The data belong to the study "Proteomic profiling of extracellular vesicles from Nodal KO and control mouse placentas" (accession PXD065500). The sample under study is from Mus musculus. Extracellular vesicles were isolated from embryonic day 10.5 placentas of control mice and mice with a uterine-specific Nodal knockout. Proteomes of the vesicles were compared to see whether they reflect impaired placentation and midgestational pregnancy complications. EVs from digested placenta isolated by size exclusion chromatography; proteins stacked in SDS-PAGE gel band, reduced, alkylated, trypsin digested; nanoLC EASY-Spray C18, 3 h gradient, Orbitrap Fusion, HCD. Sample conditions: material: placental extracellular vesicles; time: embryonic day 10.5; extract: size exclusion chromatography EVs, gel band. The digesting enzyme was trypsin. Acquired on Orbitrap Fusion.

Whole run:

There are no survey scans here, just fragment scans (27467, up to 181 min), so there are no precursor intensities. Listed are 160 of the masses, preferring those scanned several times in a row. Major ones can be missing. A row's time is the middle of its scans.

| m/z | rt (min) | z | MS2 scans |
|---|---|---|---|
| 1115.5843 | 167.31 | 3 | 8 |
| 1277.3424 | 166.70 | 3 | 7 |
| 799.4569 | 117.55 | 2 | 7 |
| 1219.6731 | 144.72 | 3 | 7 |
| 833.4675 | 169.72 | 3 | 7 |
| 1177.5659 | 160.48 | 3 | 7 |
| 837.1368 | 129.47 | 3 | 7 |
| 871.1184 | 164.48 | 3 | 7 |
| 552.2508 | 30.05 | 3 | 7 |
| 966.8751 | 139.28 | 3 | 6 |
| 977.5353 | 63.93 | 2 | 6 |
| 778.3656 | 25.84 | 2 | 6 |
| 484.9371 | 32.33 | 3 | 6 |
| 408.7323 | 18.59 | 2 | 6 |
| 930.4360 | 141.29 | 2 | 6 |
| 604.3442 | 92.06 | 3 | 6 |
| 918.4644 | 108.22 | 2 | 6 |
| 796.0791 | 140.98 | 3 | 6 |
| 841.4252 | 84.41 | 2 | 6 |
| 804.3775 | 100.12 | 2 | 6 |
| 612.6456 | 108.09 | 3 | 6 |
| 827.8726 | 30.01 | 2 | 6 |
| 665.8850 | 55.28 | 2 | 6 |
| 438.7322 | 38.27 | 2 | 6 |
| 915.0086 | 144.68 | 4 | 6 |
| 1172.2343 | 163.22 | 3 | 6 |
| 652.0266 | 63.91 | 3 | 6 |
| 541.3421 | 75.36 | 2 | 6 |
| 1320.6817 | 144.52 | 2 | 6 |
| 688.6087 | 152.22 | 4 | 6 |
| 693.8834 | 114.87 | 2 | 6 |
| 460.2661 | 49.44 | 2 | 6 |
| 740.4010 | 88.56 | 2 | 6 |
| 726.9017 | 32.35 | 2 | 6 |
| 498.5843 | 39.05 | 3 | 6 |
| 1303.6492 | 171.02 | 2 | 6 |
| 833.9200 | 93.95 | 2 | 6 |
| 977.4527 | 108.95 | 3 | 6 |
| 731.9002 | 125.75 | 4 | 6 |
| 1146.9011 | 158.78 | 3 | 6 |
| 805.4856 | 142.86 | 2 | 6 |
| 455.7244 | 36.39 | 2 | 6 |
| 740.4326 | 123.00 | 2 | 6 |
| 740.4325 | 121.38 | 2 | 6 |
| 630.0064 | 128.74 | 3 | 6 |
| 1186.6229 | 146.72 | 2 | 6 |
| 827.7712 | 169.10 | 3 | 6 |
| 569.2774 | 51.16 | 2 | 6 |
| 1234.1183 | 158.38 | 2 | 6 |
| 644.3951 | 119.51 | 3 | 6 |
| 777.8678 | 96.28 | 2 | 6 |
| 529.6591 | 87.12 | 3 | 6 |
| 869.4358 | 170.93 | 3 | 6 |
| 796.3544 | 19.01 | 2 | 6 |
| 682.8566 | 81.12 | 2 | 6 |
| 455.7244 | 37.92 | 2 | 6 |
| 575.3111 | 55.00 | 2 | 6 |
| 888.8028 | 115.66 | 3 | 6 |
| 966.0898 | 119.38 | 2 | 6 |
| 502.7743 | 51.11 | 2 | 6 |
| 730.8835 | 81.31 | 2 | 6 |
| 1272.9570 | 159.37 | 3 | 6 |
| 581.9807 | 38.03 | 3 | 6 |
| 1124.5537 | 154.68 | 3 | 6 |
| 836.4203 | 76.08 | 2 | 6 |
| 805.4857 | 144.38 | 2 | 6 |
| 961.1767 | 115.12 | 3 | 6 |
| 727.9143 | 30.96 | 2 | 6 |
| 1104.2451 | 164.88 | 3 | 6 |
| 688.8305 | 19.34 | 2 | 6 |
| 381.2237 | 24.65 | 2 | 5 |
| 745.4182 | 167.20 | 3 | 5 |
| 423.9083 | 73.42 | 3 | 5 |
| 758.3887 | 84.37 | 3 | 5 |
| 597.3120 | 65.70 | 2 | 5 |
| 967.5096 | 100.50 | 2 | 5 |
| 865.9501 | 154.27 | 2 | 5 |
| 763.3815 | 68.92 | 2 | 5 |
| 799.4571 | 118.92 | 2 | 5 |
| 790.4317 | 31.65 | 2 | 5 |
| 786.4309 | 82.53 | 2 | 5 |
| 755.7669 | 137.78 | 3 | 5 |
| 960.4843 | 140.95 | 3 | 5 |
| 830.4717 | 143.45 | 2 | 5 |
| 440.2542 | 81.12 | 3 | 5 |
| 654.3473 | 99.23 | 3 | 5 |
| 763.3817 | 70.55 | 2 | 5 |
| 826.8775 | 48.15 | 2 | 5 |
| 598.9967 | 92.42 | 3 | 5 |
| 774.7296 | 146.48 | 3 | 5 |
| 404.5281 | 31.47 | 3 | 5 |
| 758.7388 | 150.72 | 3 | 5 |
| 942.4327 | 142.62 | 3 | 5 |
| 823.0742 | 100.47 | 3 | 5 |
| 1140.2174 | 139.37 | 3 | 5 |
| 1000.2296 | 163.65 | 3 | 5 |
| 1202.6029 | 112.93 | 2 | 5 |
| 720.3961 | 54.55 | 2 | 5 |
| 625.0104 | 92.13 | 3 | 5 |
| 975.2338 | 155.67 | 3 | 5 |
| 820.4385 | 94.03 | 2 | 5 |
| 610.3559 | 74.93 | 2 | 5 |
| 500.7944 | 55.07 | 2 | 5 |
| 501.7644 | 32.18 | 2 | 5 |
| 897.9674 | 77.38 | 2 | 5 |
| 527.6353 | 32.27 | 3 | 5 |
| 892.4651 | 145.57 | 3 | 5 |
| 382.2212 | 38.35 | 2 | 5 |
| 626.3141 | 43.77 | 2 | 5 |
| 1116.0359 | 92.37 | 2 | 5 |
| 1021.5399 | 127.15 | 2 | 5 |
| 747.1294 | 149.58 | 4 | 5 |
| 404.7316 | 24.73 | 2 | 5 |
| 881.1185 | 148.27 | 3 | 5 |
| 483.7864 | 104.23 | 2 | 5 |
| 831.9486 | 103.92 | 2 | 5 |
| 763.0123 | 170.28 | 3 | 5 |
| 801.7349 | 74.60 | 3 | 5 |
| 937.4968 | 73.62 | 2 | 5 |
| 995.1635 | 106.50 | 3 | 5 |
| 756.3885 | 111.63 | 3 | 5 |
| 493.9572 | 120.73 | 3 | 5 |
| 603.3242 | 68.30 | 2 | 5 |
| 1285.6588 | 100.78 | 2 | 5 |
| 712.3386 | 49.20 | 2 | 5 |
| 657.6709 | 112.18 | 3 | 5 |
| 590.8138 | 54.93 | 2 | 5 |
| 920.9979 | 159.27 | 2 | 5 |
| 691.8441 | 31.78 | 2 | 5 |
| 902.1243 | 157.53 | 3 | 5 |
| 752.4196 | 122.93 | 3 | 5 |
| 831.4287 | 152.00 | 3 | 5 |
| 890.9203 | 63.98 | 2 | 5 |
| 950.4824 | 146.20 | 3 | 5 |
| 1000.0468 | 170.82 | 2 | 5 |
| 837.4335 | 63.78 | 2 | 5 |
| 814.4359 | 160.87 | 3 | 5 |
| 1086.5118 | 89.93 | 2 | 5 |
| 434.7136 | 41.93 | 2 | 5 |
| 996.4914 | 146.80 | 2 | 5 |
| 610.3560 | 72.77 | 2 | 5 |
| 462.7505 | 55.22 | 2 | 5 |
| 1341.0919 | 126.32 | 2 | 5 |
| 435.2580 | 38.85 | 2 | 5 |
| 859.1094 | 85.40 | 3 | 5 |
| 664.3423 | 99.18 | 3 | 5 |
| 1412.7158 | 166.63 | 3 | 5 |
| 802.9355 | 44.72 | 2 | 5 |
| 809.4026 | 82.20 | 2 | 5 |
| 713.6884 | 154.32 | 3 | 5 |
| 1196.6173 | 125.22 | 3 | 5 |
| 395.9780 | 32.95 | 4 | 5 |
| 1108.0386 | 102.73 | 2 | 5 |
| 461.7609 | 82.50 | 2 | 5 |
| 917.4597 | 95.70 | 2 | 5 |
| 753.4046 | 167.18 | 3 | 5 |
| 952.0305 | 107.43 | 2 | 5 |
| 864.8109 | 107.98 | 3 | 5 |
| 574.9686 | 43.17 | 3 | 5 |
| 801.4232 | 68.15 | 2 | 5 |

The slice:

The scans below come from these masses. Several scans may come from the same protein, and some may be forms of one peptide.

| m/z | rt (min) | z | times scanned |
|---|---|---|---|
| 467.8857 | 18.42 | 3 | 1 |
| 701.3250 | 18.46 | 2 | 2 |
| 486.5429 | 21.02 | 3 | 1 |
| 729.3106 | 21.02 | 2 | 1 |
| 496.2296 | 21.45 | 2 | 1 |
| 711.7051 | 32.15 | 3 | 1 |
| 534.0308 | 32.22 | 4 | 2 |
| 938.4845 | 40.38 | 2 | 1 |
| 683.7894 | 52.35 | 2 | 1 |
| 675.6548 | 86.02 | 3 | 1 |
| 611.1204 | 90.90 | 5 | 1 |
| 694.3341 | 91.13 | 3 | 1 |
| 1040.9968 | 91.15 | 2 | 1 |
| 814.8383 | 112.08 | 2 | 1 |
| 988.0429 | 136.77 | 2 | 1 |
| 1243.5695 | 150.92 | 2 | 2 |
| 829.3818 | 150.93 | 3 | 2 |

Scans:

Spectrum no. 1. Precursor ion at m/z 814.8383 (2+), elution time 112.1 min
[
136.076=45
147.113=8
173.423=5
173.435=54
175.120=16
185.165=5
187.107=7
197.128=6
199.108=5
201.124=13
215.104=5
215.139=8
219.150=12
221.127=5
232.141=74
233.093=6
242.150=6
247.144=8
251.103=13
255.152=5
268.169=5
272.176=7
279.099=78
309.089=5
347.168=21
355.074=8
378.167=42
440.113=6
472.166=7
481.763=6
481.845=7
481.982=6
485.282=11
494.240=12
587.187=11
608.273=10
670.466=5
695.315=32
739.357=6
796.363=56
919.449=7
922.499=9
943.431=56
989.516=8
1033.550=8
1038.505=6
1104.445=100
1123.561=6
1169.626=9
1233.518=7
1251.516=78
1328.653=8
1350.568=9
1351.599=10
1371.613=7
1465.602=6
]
Annotated peaks:
* 175.120 = y1
* 232.141 = y2
* 347.168 = y3
* 494.240 = y4
* 695.315 = y6
* 796.363 = y7
* 943.431 = y8
* 1104.445 = y9
* 1251.516 = y10
* 1465.602 = y12
* 279.099 = b2
* 378.167 = b3
* 251.103 = a2
* 187.107 = internal DV-CO
* 215.104 = internal DV
* 219.150 = internal VF-CO
* 247.144 = internal VF
* 309.089 = internal FC[+58.0055]
* 136.076 = Imm-Y
Ranked matches:
  YDVFC[+58.0055]FTSNFN[+0.9840]GR (0.90)
From: Hyaluronan and proteoglycan link protein 1 (Hapln1, Q9QUP5)

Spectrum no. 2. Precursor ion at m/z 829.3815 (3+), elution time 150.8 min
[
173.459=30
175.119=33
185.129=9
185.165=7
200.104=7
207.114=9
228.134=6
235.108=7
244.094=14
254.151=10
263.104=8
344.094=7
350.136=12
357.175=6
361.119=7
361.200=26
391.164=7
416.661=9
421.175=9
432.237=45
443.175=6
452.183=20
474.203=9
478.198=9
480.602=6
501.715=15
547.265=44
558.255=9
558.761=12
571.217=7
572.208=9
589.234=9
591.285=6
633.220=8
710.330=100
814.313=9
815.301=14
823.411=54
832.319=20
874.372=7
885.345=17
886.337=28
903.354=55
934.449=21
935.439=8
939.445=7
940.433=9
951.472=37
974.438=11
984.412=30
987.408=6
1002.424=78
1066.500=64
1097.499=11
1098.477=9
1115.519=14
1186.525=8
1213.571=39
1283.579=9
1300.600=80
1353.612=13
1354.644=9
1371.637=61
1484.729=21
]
Annotated peaks:
* 175.119 = y1
* 361.200 = y2
* 432.237 = y3
* 547.265 = y4
* 710.330 = y5
* 823.411 = y6
* 951.472 = y7
* 1066.500 = y8
* 1213.571 = y9
* 1300.600 = y10
* 1371.637 = y11
* 1484.729 = y12
* 200.104 = b2
* 361.119 = b3
* 474.203 = b4
* 589.234 = b5
* 832.319 = b7
* 903.354 = b8
* 1002.424 = b9
* 934.449 = y7-NH3
* 1283.579 = y10-NH3
* 344.094 = b3-NH3
* 571.217 = b5-H2O
* 572.208 = b5-NH3
* 814.313 = b7-H2O
* 885.345 = b8-H2O
* 984.412 = b9-H2O
* 1097.499 = b10-H2O
* 1098.477 = b10-NH3
* 974.438 = a9
* 185.129 = internal IA
* 207.114 = internal SF-CO
* 235.108 = internal SF
* 244.094 = internal DQ
* 263.104 = internal FD
* 350.136 = internal SFD
* 357.175 = internal LDQ
* 391.164 = internal FDQ
* 421.175 = internal ASFD
* 478.198 = internal SFDQ
* 935.439 = y7-NH3 13C
Ranked matches:
  QAC[+58.0055]LDQDAVIASFDQLYDAWR (0.90)
From: Hyaluronan and proteoglycan link protein 1 (Hapln1, Q9QUP5)

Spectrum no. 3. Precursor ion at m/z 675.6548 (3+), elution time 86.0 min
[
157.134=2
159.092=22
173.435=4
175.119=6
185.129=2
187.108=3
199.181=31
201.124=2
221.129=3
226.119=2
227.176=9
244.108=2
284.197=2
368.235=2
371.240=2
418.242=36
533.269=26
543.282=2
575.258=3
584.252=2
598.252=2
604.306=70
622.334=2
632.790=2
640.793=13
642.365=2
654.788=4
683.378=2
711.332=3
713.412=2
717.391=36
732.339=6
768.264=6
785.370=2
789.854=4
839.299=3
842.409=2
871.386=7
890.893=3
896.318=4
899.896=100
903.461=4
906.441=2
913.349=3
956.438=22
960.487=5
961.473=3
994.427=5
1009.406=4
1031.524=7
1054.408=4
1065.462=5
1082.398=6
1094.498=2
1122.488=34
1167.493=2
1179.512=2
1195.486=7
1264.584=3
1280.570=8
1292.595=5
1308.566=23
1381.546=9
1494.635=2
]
Annotated peaks:
* 175.119 = y1
* 418.242 = y4
* 533.269 = y5
* 604.306 = y6
* 717.391 = y7
* 903.461 = y8
* 960.487 = y9
* 1031.524 = y10
* 732.339 = y13++
* 789.854 = y14++
* 871.386 = y15++
* 899.896 = y16++
* 956.438 = y17++
* 227.176 = b2
* 284.197 = b3
* 994.427 = b8
* 1065.462 = b9
* 1122.488 = b10
* 1308.566 = b11
* 654.788 = b11++
* 711.332 = b12++
* 890.893 = y16-H2O++
* 199.181 = a2
* 1094.498 = a10
* 1280.570 = a11
* 157.134 = internal LA-CO
* 185.129 = internal LA
* 187.108 = internal SV
* 244.108 = internal GW
* 159.092 = Imm-W
Ranked matches:
  LLGYDRC[+58.0055]DAGWLADGSVR (0.90)
From: Hyaluronan and proteoglycan link protein 1 (Hapln1, Q9QUP5)

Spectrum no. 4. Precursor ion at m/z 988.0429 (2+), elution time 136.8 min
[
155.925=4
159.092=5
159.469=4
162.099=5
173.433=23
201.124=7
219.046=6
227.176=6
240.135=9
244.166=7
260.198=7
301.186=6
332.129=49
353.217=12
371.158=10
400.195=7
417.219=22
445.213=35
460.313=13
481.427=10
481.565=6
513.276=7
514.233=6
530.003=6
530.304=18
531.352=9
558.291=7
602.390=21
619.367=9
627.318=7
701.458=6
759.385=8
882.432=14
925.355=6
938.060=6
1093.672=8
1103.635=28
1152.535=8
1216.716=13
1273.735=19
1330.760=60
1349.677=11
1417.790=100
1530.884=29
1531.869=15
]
Annotated peaks:
* 260.198 = y2
* 460.313 = y4
* 531.352 = y5
* 602.390 = y6
* 701.458 = y7
* 1103.635 = y11
* 1216.716 = y12
* 1273.735 = y13
* 1330.760 = y14
* 1417.790 = y15
* 1530.884 = y16
* 332.129 = b3
* 445.213 = b4
* 627.318 = b6-H2O
* 417.219 = a4
* 201.124 = internal LS
* 219.046 = internal GC[+58.0055]
* 227.176 = internal LL
* 1531.869 = y16 13C
Ranked matches:
  IGC[+58.0055]LLSGGLDSSLVAASLLK (0.90)
From: Asparagine synthetase [glutamine-hydrolyzing] (Asns, Q61024)

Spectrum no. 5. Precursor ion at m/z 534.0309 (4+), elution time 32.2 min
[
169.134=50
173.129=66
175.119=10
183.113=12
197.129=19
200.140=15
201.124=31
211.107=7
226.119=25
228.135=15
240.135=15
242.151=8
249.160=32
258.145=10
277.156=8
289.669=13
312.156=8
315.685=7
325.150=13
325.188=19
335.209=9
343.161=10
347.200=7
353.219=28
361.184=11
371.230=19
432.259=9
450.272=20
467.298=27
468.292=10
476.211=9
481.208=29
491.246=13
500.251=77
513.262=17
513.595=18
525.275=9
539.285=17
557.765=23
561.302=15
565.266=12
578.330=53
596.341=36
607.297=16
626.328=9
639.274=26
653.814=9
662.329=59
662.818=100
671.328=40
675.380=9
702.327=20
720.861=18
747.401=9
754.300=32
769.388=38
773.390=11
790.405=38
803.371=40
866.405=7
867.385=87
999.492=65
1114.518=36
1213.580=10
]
Annotated peaks:
* 565.266 = y4
* 702.327 = y5
* 803.371 = y6
* 999.492 = y8
* 500.251 = y8++
* 1114.518 = y9
* 557.765 = y9++
* 1213.580 = y10
* 607.297 = y10++
* 671.328 = y11++
* 720.861 = y12++
* 769.388 = y13++
* 513.262 = y13+++
* 258.145 = b2
* 371.230 = b3
* 596.341 = b5
* 347.200 = b6++
* 491.246 = y8-H2O++
* 662.329 = y11-H2O++
* 662.818 = y11-NH3++
* 240.135 = b2-H2O
* 353.219 = b3-H2O
* 450.272 = b4-H2O
* 578.330 = b5-H2O
* 289.669 = b5-H2O++
* 675.380 = b6-H2O
* 169.134 = internal PV-CO
* 173.129 = internal VT-CO
* 183.113 = internal VT-H2O
* 197.129 = internal PV
* 200.140 = internal VQ-CO
* 201.124 = internal VT
* 226.119 = internal PQ
* 228.135 = internal VQ
* 312.156 = internal VDP
* 325.188 = internal QPV
* 343.161 = internal QVD
* 467.298 = internal KLPQ
* 539.285 = internal PVQVD
* 513.595 = y13+++ 13C
Ranked matches:
  EKLPQPVQVDPVTHC[+58.0055]KEK (0.90)
From: Integrin beta-1 (Itgb1, P09055)

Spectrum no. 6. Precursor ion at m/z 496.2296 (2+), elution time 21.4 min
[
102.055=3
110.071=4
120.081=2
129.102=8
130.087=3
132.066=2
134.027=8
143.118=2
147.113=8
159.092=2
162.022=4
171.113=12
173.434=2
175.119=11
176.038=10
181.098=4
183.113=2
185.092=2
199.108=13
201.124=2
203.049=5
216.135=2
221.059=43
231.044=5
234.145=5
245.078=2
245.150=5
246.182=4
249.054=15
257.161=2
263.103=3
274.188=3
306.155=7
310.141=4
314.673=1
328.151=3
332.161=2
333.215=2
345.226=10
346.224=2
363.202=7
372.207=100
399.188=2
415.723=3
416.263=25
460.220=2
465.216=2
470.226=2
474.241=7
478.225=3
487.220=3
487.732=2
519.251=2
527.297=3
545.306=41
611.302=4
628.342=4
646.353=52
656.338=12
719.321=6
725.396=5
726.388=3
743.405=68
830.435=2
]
Annotated peaks:
* 175.119 = y1
* 274.188 = y2
* 345.226 = y3
* 416.263 = y4
* 545.306 = y5
* 646.353 = y6
* 743.405 = y7
* 372.207 = y7++
* 830.435 = y8
* 415.723 = y8++
* 249.054 = b2
* 257.161 = y2-NH3
* 527.297 = y5-H2O
* 628.342 = y6-H2O
* 314.673 = y6-H2O++
* 725.396 = y7-H2O
* 363.202 = y7-H2O++
* 231.044 = b2-H2O
* 134.027 = a1
* 221.059 = a2
* 487.220 = p-H2O++
* 143.118 = internal AV-CO
* 171.113 = internal AV
* 181.098 = internal PT-H2O
* 185.092 = internal SP
* 199.108 = internal PT
* 310.141 = internal PTE-H2O
* 328.151 = internal PTE
* 399.188 = internal PTEA
* 470.226 = internal PTEAA
* 102.055 = Imm-E
* 346.224 = y3 13C
* 726.388 = y7-H2O 13C
Ranked matches:
  C[+58.0055]SPTEAAVR (0.90)
From: Hyaluronan and proteoglycan link protein 1 (Hapln1, Q9QUP5)

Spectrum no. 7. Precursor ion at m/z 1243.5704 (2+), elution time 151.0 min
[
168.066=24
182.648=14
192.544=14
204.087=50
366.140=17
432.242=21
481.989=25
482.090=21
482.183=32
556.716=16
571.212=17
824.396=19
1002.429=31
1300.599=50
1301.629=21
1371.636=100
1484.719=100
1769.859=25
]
Same neutral mass as scan 2, in a different charge state and at about the same time. Shared peaks include scan 2's b9, y3, y10, y11 and y12.
Annotated peaks:
* 432.242 = y3
* 1300.599 = y10
* 1371.636 = y11
* 1484.719 = y12
* 1769.859 = y15
* 1002.429 = b9
* 571.212 = b5-H2O
Ranked matches:
  QAC[+58.0055]LDQDAVIASFDQLYDAWR (0.90)
From: Hyaluronan and proteoglycan link protein 1 (Hapln1, Q9QUP5)

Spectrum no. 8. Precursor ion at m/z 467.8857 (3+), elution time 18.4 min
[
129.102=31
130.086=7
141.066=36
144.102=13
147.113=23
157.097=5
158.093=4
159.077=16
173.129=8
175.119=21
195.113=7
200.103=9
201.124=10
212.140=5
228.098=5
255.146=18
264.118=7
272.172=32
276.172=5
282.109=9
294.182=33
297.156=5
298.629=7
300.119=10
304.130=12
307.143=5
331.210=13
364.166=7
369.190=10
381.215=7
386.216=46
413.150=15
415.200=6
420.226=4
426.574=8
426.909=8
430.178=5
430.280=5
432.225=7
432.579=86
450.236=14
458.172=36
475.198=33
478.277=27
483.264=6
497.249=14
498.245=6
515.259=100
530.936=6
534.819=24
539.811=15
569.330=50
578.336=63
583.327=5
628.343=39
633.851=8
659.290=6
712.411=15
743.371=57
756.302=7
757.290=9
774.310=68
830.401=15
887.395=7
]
Annotated peaks:
* 175.119 = y1
* 272.172 = y2
* 386.216 = y3
* 515.259 = y4
* 628.343 = y5
* 743.371 = y6
* 830.401 = y7
* 475.198 = b4
* 659.290 = b6
* 774.310 = b7
* 887.395 = b8
* 158.093 = y1-NH3
* 255.146 = y2-NH3
* 369.190 = y3-NH3
* 497.249 = y4-H2O
* 458.172 = b4-NH3
* 756.302 = b7-H2O
* 757.290 = b7-NH3
* 282.109 = internal PSD-H2O
* 300.119 = internal PSD
* 498.245 = y4-H2O 13C
Ranked matches:
  KGC[+58.0055]QPSDIENPR (0.90)
From: Integrin beta-1 (Itgb1, P09055)

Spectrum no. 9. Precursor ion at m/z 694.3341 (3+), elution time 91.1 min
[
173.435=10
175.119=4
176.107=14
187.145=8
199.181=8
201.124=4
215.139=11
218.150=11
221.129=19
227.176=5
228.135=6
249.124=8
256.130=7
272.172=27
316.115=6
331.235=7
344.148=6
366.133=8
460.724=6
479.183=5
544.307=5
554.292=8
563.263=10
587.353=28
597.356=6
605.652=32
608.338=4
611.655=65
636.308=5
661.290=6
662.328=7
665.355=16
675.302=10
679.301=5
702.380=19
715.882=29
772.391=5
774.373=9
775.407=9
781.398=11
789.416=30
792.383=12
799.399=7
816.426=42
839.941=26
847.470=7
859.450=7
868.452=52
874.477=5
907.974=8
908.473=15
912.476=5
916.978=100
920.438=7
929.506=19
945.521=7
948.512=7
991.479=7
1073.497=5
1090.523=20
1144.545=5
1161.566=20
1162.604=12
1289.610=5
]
Annotated peaks:
* 218.150 = y2
* 331.235 = y3
* 587.353 = y6
* 702.380 = y7
* 816.426 = y8
* 929.506 = y9
* 1090.523 = y10
* 1161.566 = y11
* 1289.610 = y12
* 215.139 = b2
* 792.383 = b7
* 920.438 = b8
* 991.479 = b9
* 201.124 = y2-NH3
* 799.399 = y8-NH3
* 912.476 = y9-NH3
* 1073.497 = y10-NH3
* 636.308 = y12-H2O++
* 675.302 = b6-H2O
* 774.373 = b7-H2O
* 187.145 = a2
* 316.115 = internal DEA
* 479.183 = internal YDEA
Ranked matches:
  LTYDEAVQAC[+58.0055]LNDGAQIAK (0.90)
From: Hyaluronan and proteoglycan link protein 1 (Hapln1, Q9QUP5)

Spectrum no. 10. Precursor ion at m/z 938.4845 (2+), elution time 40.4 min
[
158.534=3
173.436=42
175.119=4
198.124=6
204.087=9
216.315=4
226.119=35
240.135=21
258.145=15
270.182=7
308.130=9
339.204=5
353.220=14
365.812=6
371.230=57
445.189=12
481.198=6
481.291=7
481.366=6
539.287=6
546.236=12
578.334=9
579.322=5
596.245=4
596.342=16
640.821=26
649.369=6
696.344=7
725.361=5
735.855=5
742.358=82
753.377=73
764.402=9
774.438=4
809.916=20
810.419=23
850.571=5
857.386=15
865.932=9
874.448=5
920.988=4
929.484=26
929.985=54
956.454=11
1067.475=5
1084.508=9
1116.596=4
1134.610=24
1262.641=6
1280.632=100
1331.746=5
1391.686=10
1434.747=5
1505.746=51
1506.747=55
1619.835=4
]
Compared with scan 5, the neutral mass is about 257.14 Da lighter. The peaks in common include scan 5's b2, b3 and b5. Shifted by that mass: that scan's y4 to 308.130 (y2 here), y5 to 445.189 (y3 here), y6 to 546.236 (y4 here), y8 to 742.358 (y6 here), y9 to 857.386 (y7 here).
Annotated peaks:
* 308.130 = y2
* 445.189 = y3
* 546.236 = y4
* 742.358 = y6
* 857.386 = y7
* 956.454 = y8
* 1084.508 = y9
* 1280.632 = y11
* 640.821 = y11++
* 1505.746 = y13
* 753.377 = y13++
* 809.916 = y14++
* 258.145 = b2
* 371.230 = b3
* 596.342 = b5
* 1134.610 = b10
* 240.135 = b2-H2O
* 353.220 = b3-H2O
* 578.334 = b5-H2O
* 929.484 = p-H2O++
* 198.124 = internal PQ-CO
* 226.119 = internal PQ
* 339.204 = internal LPQ
* 539.287 = internal PVQVD
* 596.245 = internal PVTHC[+58.0055]
* 649.369 = internal PQPVQV
* 810.419 = y14++ 13C
* 929.985 = p-H2O++ 13C
* 1506.747 = y13 13C
Ranked matches:
  EKLPQPVQVDPVTHC[+58.0055]K (0.90)
From: Integrin beta-1 (Itgb1, P09055)

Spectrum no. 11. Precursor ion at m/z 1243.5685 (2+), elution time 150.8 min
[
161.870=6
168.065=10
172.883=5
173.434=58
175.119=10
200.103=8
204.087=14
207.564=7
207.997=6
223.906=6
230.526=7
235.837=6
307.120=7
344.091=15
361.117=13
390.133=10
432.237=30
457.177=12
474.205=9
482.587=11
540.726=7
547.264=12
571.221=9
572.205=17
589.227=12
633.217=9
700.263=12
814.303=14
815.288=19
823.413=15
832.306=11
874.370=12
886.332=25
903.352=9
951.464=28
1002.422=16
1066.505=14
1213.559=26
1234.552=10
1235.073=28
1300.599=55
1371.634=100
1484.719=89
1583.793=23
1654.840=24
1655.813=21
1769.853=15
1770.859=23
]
Same neutral mass as scan 2, at another charge and at about the same time. Recurring here: scan 2's y4, y6, y7, y8, y9, y10, y11 and y12.
Annotated peaks:
* 175.119 = y1
* 432.237 = y3
* 547.264 = y4
* 823.413 = y6
* 951.464 = y7
* 1066.505 = y8
* 1213.559 = y9
* 1300.599 = y10
* 1371.634 = y11
* 1484.719 = y12
* 1583.793 = y13
* 1654.840 = y14
* 1769.853 = y15
* 200.103 = b2
* 361.117 = b3
* 474.205 = b4
* 589.227 = b5
* 832.306 = b7
* 903.352 = b8
* 1002.422 = b9
* 344.091 = b3-NH3
* 457.177 = b4-NH3
* 571.221 = b5-H2O
* 572.205 = b5-NH3
* 700.263 = b6-NH3
* 814.303 = b7-H2O
* 815.288 = b7-NH3
* 886.332 = b8-NH3
* 1234.552 = p-H2O++
* 1235.073 = p-NH3++
* 390.133 = internal C[+58.0055]LD
* 1770.859 = y15 13C
Ranked matches:
  QAC[+58.0055]LDQDAVIASFDQLYDAWR (0.90)
From: Hyaluronan and proteoglycan link protein 1 (Hapln1, Q9QUP5)

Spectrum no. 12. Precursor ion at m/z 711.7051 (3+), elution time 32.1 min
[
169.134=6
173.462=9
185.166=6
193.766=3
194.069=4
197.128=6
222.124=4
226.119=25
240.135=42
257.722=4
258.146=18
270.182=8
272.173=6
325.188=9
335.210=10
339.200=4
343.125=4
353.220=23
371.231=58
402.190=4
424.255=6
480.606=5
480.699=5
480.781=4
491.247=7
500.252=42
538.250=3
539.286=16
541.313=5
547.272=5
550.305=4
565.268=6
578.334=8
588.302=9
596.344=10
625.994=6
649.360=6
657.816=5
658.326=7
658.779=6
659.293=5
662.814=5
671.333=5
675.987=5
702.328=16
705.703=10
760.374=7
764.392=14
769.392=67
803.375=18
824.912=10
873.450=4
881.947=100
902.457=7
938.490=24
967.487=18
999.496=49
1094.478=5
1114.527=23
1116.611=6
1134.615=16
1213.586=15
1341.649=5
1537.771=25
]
Same neutral mass as scan 5, at another charge and at about the same time. Shared peaks include scan 5's y5, y6, y8, y8++, y9, y10, y11++ and y13++.
Annotated peaks:
* 565.268 = y4
* 702.328 = y5
* 803.375 = y6
* 402.190 = y6++
* 999.496 = y8
* 500.252 = y8++
* 1114.527 = y9
* 1213.586 = y10
* 1341.649 = y11
* 671.333 = y11++
* 1537.771 = y13
* 769.392 = y13++
* 881.947 = y15++
* 588.302 = y15+++
* 938.490 = y16++
* 625.994 = y16+++
* 258.146 = b2
* 371.231 = b3
* 596.344 = b5
* 1134.615 = b10
* 491.247 = y8-H2O++
* 662.814 = y11-NH3++
* 824.912 = y14-NH3++
* 240.135 = b2-H2O
* 353.220 = b3-H2O
* 578.334 = b5-H2O
* 1116.611 = b10-H2O
* 705.703 = p-H2O+++
* 169.134 = internal PV-CO
* 197.128 = internal PV
* 226.119 = internal PQ
* 325.188 = internal QPV
* 339.200 = internal LPQ
* 424.255 = internal PVQV
* 539.286 = internal PVQVD
* 550.305 = internal PQPVQ
* 649.360 = internal PQPVQV
Ranked matches:
  EKLPQPVQVDPVTHC[+58.0055]KEK (0.90)
From: Integrin beta-1 (Itgb1, P09055)

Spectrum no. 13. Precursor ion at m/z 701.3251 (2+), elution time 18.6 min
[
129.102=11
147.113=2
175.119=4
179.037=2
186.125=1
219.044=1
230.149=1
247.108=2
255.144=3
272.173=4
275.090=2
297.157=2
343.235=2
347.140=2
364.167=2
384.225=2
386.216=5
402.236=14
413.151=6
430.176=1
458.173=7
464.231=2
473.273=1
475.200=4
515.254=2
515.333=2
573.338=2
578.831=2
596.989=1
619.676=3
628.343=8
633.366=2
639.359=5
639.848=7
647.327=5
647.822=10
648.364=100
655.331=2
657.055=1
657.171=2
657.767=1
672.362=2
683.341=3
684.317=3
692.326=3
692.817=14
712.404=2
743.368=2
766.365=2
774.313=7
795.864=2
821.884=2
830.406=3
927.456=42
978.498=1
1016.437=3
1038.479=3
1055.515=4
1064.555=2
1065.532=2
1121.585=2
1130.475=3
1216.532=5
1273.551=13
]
Same neutral mass as scan 8, in a different charge state and at about the same time. The peaks in common include that scan's b7, y1, y2, y3, y4, y5, y6 and y7.
Annotated peaks:
* 175.119 = y1
* 272.173 = y2
* 386.216 = y3
* 515.254 = y4
* 628.343 = y5
* 743.368 = y6
* 830.406 = y7
* 927.456 = y8
* 464.231 = y8++
* 1055.515 = y9
* 1216.532 = y10
* 1273.551 = y11
* 186.125 = b2
* 347.140 = b3
* 475.200 = b4
* 774.313 = b7
* 1016.437 = b9
* 1130.475 = b10
* 255.144 = y2-NH3
* 1038.479 = y9-NH3
* 458.173 = b4-NH3
* 692.326 = p-H2O++
* 692.817 = p-NH3++
Ranked matches:
  KGC[+58.0055]QPSDIENPR (0.90)
From: Integrin beta-1 (Itgb1, P09055)

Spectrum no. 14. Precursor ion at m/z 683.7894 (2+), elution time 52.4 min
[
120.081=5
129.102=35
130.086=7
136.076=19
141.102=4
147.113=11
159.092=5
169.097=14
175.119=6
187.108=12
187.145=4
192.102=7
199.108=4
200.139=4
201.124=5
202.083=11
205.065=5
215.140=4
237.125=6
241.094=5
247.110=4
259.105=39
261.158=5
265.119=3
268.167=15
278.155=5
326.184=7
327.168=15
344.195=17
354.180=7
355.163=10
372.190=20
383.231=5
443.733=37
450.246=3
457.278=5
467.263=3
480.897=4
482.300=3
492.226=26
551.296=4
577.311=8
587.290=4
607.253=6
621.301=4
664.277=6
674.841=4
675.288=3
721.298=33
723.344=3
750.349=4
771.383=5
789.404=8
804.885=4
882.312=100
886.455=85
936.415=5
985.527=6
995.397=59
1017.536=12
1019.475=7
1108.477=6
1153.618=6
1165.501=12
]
Annotated peaks:
* 175.119 = y1
* 492.226 = y4
* 607.253 = y5
* 664.277 = y6
* 721.298 = y7
* 882.312 = y8
* 995.397 = y9
* 1108.477 = y10
* 1165.501 = y11
* 202.083 = b2
* 259.105 = b3
* 372.190 = b4
* 241.094 = b3-H2O
* 354.180 = b4-H2O
* 355.163 = b4-NH3
* 467.263 = b5-H2O
* 344.195 = a4
Ranked matches:
  SNGLIC[+58.0055]GGN[+0.9840]GVC[+58.0055]R (0.90)
From: Integrin beta-1 (Itgb1, P09055)

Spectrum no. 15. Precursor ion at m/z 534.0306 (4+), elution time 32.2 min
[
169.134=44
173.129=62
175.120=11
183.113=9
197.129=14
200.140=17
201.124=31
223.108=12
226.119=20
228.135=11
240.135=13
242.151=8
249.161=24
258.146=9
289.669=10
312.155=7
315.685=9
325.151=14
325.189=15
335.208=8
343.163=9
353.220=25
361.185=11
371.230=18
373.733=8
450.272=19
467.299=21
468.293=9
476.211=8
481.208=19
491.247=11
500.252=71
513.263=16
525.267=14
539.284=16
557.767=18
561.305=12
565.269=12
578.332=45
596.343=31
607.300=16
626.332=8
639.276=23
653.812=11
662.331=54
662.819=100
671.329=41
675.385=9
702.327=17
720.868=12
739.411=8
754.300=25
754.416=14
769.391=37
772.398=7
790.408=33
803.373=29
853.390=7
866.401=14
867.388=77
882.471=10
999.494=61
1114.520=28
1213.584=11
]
The same neutral mass as scan 12, in a different charge state and at about the same time. The peaks in common include that scan's y5, y6, y8, y8++, y9, y10, y11++ and y13++.
Annotated peaks:
* 565.269 = y4
* 702.327 = y5
* 803.373 = y6
* 999.494 = y8
* 500.252 = y8++
* 1114.520 = y9
* 557.767 = y9++
* 1213.584 = y10
* 607.300 = y10++
* 671.329 = y11++
* 720.868 = y12++
* 769.391 = y13++
* 513.263 = y13+++
* 258.146 = b2
* 371.230 = b3
* 596.343 = b5
* 491.247 = y8-H2O++
* 662.331 = y11-H2O++
* 662.819 = y11-NH3++
* 240.135 = b2-H2O
* 353.220 = b3-H2O
* 450.272 = b4-H2O
* 578.332 = b5-H2O
* 289.669 = b5-H2O++
* 675.385 = b6-H2O
* 169.134 = internal PV-CO
* 173.129 = internal VT-CO
* 183.113 = internal VT-H2O
* 197.129 = internal PV
* 200.140 = internal VQ-CO
* 201.124 = internal VT
* 226.119 = internal PQ
* 228.135 = internal VQ
* 312.155 = internal VDP
* 325.189 = internal QPV
* 343.163 = internal QVD
* 467.299 = internal KLPQ
* 539.284 = internal PVQVD
Ranked matches:
  EKLPQPVQVDPVTHC[+58.0055]KEK (0.90)
From: Integrin beta-1 (Itgb1, P09055)

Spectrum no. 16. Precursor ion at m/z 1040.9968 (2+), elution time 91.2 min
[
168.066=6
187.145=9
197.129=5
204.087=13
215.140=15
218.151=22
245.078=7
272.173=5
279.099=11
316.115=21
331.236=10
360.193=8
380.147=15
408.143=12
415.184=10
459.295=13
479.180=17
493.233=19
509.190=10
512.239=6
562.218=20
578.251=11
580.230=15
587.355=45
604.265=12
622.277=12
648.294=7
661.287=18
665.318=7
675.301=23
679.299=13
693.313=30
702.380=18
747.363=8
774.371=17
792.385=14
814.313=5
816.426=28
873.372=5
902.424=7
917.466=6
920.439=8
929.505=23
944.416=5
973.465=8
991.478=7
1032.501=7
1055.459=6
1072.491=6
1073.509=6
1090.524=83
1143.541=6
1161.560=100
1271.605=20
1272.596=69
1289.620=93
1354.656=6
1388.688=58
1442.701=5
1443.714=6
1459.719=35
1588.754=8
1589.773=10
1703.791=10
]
Same neutral mass as scan 9, at another charge and at about the same time. The peaks in common include that scan's y3, y6, y7, y8, y9, y10, y11 and y12.
Annotated peaks:
* 218.151 = y2
* 331.236 = y3
* 459.295 = y4
* 587.355 = y6
* 702.380 = y7
* 816.426 = y8
* 929.505 = y9
* 1090.524 = y10
* 1161.560 = y11
* 1289.620 = y12
* 1388.688 = y13
* 1459.719 = y14
* 1588.754 = y15
* 1703.791 = y16
* 215.140 = b2
* 493.233 = b4
* 622.277 = b5
* 693.313 = b6
* 792.385 = b7
* 920.439 = b8
* 991.478 = b9
* 1073.509 = y10-NH3
* 1143.541 = y11-H2O
* 1271.605 = y12-H2O
* 1272.596 = y12-NH3
* 1442.701 = y14-NH3
* 197.129 = b2-H2O
* 360.193 = b3-H2O
* 604.265 = b5-H2O
* 675.301 = b6-H2O
* 774.371 = b7-H2O
* 902.424 = b8-H2O
* 973.465 = b9-H2O
* 187.145 = a2
* 665.318 = a6
* 245.078 = internal DE
* 279.099 = internal YD
* 316.115 = internal DEA
* 380.147 = internal TYD
* 408.143 = internal YDE
* 415.184 = internal DEAV
* 479.180 = internal YDEA
* 509.190 = internal TYDE
* 1443.714 = y14-NH3 13C
* 1589.773 = y15 13C
Ranked matches:
  LTYDEAVQAC[+58.0055]LNDGAQIAK (0.90)
From: Hyaluronan and proteoglycan link protein 1 (Hapln1, Q9QUP5)

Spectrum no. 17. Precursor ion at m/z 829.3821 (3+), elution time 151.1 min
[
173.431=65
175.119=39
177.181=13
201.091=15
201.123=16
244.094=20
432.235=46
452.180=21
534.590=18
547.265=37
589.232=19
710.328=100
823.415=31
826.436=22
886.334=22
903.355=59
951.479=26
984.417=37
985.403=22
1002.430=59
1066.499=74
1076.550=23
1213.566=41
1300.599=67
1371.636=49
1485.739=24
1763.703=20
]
Same neutral mass as scan 7, in a different charge state and at about the same time. The peaks in common include scan 7's b9, y3, y10 and y11.
Annotated peaks:
* 175.119 = y1
* 432.235 = y3
* 547.265 = y4
* 710.328 = y5
* 823.415 = y6
* 951.479 = y7
* 1066.499 = y8
* 1213.566 = y9
* 1300.599 = y10
* 1371.636 = y11
* 589.232 = b5
* 903.355 = b8
* 1002.430 = b9
* 886.334 = b8-NH3
* 984.417 = b9-H2O
* 985.403 = b9-NH3
* 244.094 = internal DQ
Ranked matches:
  QAC[+58.0055]LDQDAVIASFDQLYDAWR (0.90)
From: Hyaluronan and proteoglycan link protein 1 (Hapln1, Q9QUP5)

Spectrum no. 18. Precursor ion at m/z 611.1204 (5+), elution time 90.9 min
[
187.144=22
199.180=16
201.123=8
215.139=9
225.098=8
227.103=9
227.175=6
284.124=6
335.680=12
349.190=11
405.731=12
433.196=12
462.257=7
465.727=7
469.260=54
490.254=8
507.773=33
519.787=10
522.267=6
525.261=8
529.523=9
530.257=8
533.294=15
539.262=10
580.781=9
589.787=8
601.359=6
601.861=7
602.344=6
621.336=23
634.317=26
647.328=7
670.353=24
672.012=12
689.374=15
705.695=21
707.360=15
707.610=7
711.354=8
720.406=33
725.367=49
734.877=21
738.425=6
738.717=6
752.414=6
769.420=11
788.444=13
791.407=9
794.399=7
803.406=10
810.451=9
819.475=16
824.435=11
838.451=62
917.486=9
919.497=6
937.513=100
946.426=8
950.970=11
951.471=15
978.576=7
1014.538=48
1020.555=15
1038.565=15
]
Annotated peaks:
* 462.257 = y4
* 533.294 = y5
* 670.353 = y6
* 335.680 = y6++
* 769.420 = y7
* 734.877 = y14++
* 490.254 = y14+++
* 803.406 = y15++
* 950.970 = y18++
* 634.317 = y18+++
* 738.717 = y21+++
* 227.175 = b2
* 725.367 = b6
* 838.451 = b7
* 937.513 = b8
* 469.260 = b8++
* 1038.565 = b9
* 519.787 = b9++
* 672.012 = b18+++
* 705.695 = b19+++
* 794.399 = y15-H2O++
* 707.360 = b6-H2O
* 1020.555 = b9-H2O
* 199.180 = a2
* 810.451 = a7
* 187.144 = internal TL-CO
* 201.123 = internal LS
* 215.139 = internal TL
* 225.098 = internal SH
* 284.124 = internal PAD
* 433.196 = internal ASHH
* 951.471 = y18++ 13C
Ranked matches:
  LLSHC[+58.0055]LLVTLASHHPADFTPAVHASLDK (0.90)
From: Hemoglobin subunit alpha (Hba, P01942) (or a close relative)

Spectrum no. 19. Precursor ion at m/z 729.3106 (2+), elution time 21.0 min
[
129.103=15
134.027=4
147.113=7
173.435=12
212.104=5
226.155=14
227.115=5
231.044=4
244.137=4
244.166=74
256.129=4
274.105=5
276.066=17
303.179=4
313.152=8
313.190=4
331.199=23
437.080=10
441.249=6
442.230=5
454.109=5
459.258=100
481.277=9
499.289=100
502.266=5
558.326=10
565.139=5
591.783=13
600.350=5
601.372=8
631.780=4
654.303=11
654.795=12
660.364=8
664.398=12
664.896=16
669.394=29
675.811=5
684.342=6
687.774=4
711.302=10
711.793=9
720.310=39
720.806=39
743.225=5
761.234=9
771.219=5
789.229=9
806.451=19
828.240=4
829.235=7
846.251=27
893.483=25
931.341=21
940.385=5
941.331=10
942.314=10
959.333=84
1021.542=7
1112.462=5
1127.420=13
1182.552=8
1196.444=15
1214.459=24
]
Annotated peaks:
* 147.113 = y1
* 244.166 = y2
* 331.199 = y3
* 499.289 = y5
* 669.394 = y7
* 806.451 = y8
* 893.483 = y9
* 1021.542 = y10
* 1182.552 = y11
* 591.783 = y11++
* 276.066 = b2
* 437.080 = b3
* 565.139 = b4
* 789.229 = b6
* 846.251 = b7
* 959.333 = b8
* 1127.420 = b10
* 1214.459 = b11
* 129.103 = y1-H2O
* 226.155 = y2-H2O
* 313.190 = y3-H2O
* 481.277 = y5-H2O
* 502.266 = y10-H2O++
* 771.219 = b6-H2O
* 828.240 = b7-H2O
* 941.331 = b8-H2O
* 942.314 = b8-NH3
* 1196.444 = b11-H2O
* 134.027 = a1
* 761.234 = a6
* 931.341 = a8
* 720.310 = p-H2O++
* 720.806 = p-NH3++
* 256.129 = internal PAS
Ranked matches:
  C[+58.0055]NC[+58.0055]QSHGIPASPK (0.90)
From: Integrin beta-1 (Itgb1, P09055)

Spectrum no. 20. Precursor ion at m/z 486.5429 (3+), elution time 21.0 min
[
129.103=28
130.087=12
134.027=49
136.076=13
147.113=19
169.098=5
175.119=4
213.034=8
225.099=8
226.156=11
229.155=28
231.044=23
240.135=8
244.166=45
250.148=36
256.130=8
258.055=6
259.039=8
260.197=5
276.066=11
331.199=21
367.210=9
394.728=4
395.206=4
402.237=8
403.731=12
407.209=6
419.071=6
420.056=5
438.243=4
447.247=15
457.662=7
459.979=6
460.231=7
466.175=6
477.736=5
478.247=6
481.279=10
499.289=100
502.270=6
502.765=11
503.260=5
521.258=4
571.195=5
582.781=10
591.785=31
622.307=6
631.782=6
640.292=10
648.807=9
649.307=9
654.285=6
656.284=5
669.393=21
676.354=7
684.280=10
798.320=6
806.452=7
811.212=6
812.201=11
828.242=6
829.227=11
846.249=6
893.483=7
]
Same neutral mass as scan 19, in a different charge state and at about the same time. The peaks in common include scan 19's y1, y2, y3, y5, y7, y8, y9 and y11++.
Annotated peaks:
* 147.113 = y1
* 244.166 = y2
* 331.199 = y3
* 402.237 = y4
* 499.289 = y5
* 250.148 = y5++
* 669.393 = y7
* 806.452 = y8
* 403.731 = y8++
* 893.483 = y9
* 447.247 = y9++
* 591.785 = y11++
* 648.807 = y12++
* 276.066 = b2
* 846.249 = b7
* 129.103 = y1-H2O
* 130.087 = y1-NH3
* 226.156 = y2-H2O
* 481.279 = y5-H2O
* 394.728 = y8-H2O++
* 438.243 = y9-H2O++
* 502.270 = y10-H2O++
* 502.765 = y10-NH3++
* 582.781 = y11-H2O++
* 640.292 = y12-NH3++
* 258.055 = b2-H2O
* 259.039 = b2-NH3
* 419.071 = b3-H2O
* 420.056 = b3-NH3
* 828.242 = b7-H2O
* 829.227 = b7-NH3
* 134.027 = a1
* 169.098 = internal PA
* 225.099 = internal SH
* 256.130 = internal PAS
* 395.206 = internal SHGI
* 503.260 = y10-NH3++ 13C
* 649.307 = y12++ 13C
Ranked matches:
  C[+58.0055]NC[+58.0055]QSHGIPASPK (0.90)
From: Integrin beta-1 (Itgb1, P09055)

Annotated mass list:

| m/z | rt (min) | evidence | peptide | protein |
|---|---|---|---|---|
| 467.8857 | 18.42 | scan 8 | KGC[+58.0055]QPSDIENPR | Itgb1 |
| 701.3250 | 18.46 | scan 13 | KGC[+58.0055]QPSDIENPR | Itgb1 |
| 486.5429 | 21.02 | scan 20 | C[+58.0055]NC[+58.0055]QSHGIPASPK | Itgb1 |
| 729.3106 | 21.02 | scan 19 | C[+58.0055]NC[+58.0055]QSHGIPASPK | Itgb1 |
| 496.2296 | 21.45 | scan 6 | C[+58.0055]SPTEAAVR | Hapln1 |
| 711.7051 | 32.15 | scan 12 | EKLPQPVQVDPVTHC[+58.0055]KEK | Itgb1 |
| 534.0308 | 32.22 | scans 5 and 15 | EKLPQPVQVDPVTHC[+58.0055]KEK | Itgb1 |
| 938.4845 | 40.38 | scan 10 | EKLPQPVQVDPVTHC[+58.0055]K | Itgb1 |
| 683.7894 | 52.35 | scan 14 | SNGLIC[+58.0055]GGN[+0.9840]GVC[+58.0055]R | Itgb1 |
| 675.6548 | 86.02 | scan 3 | LLGYDRC[+58.0055]DAGWLADGSVR | Hapln1 |
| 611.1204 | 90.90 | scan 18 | LLSHC[+58.0055]LLVTLASHHPADFTPAVHASLDK | Hba (or a close relative) |
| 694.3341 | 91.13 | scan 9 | LTYDEAVQAC[+58.0055]LNDGAQIAK | Hapln1 |
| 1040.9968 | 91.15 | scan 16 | LTYDEAVQAC[+58.0055]LNDGAQIAK | Hapln1 |
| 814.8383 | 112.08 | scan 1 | YDVFC[+58.0055]FTSNFN[+0.9840]GR | Hapln1 |
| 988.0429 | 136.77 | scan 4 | IGC[+58.0055]LLSGGLDSSLVAASLLK | Asns |
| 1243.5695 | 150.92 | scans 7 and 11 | QAC[+58.0055]LDQDAVIASFDQLYDAWR | Hapln1 |
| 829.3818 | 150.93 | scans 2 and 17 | QAC[+58.0055]LDQDAVIASFDQLYDAWR | Hapln1 |

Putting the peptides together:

- Scans 1, 2, 3, 6, 7, 9, 11, 16 and 17: 5 peptides of Hyaluronan and proteoglycan link protein 1 (Hapln1, Q9QUP5). These scans cover residues 181-201, 250-262, 272-290, 300-317 and 327-335 of its 356 residues.
- Scans 5, 8, 10, 12, 13, 14, 15, 19 and 20: 5 peptides of Integrin beta-1 (Itgb1, P09055). These scans cover residues 73-84, 464-476, 563-575 and 677-694 of its 798 residues.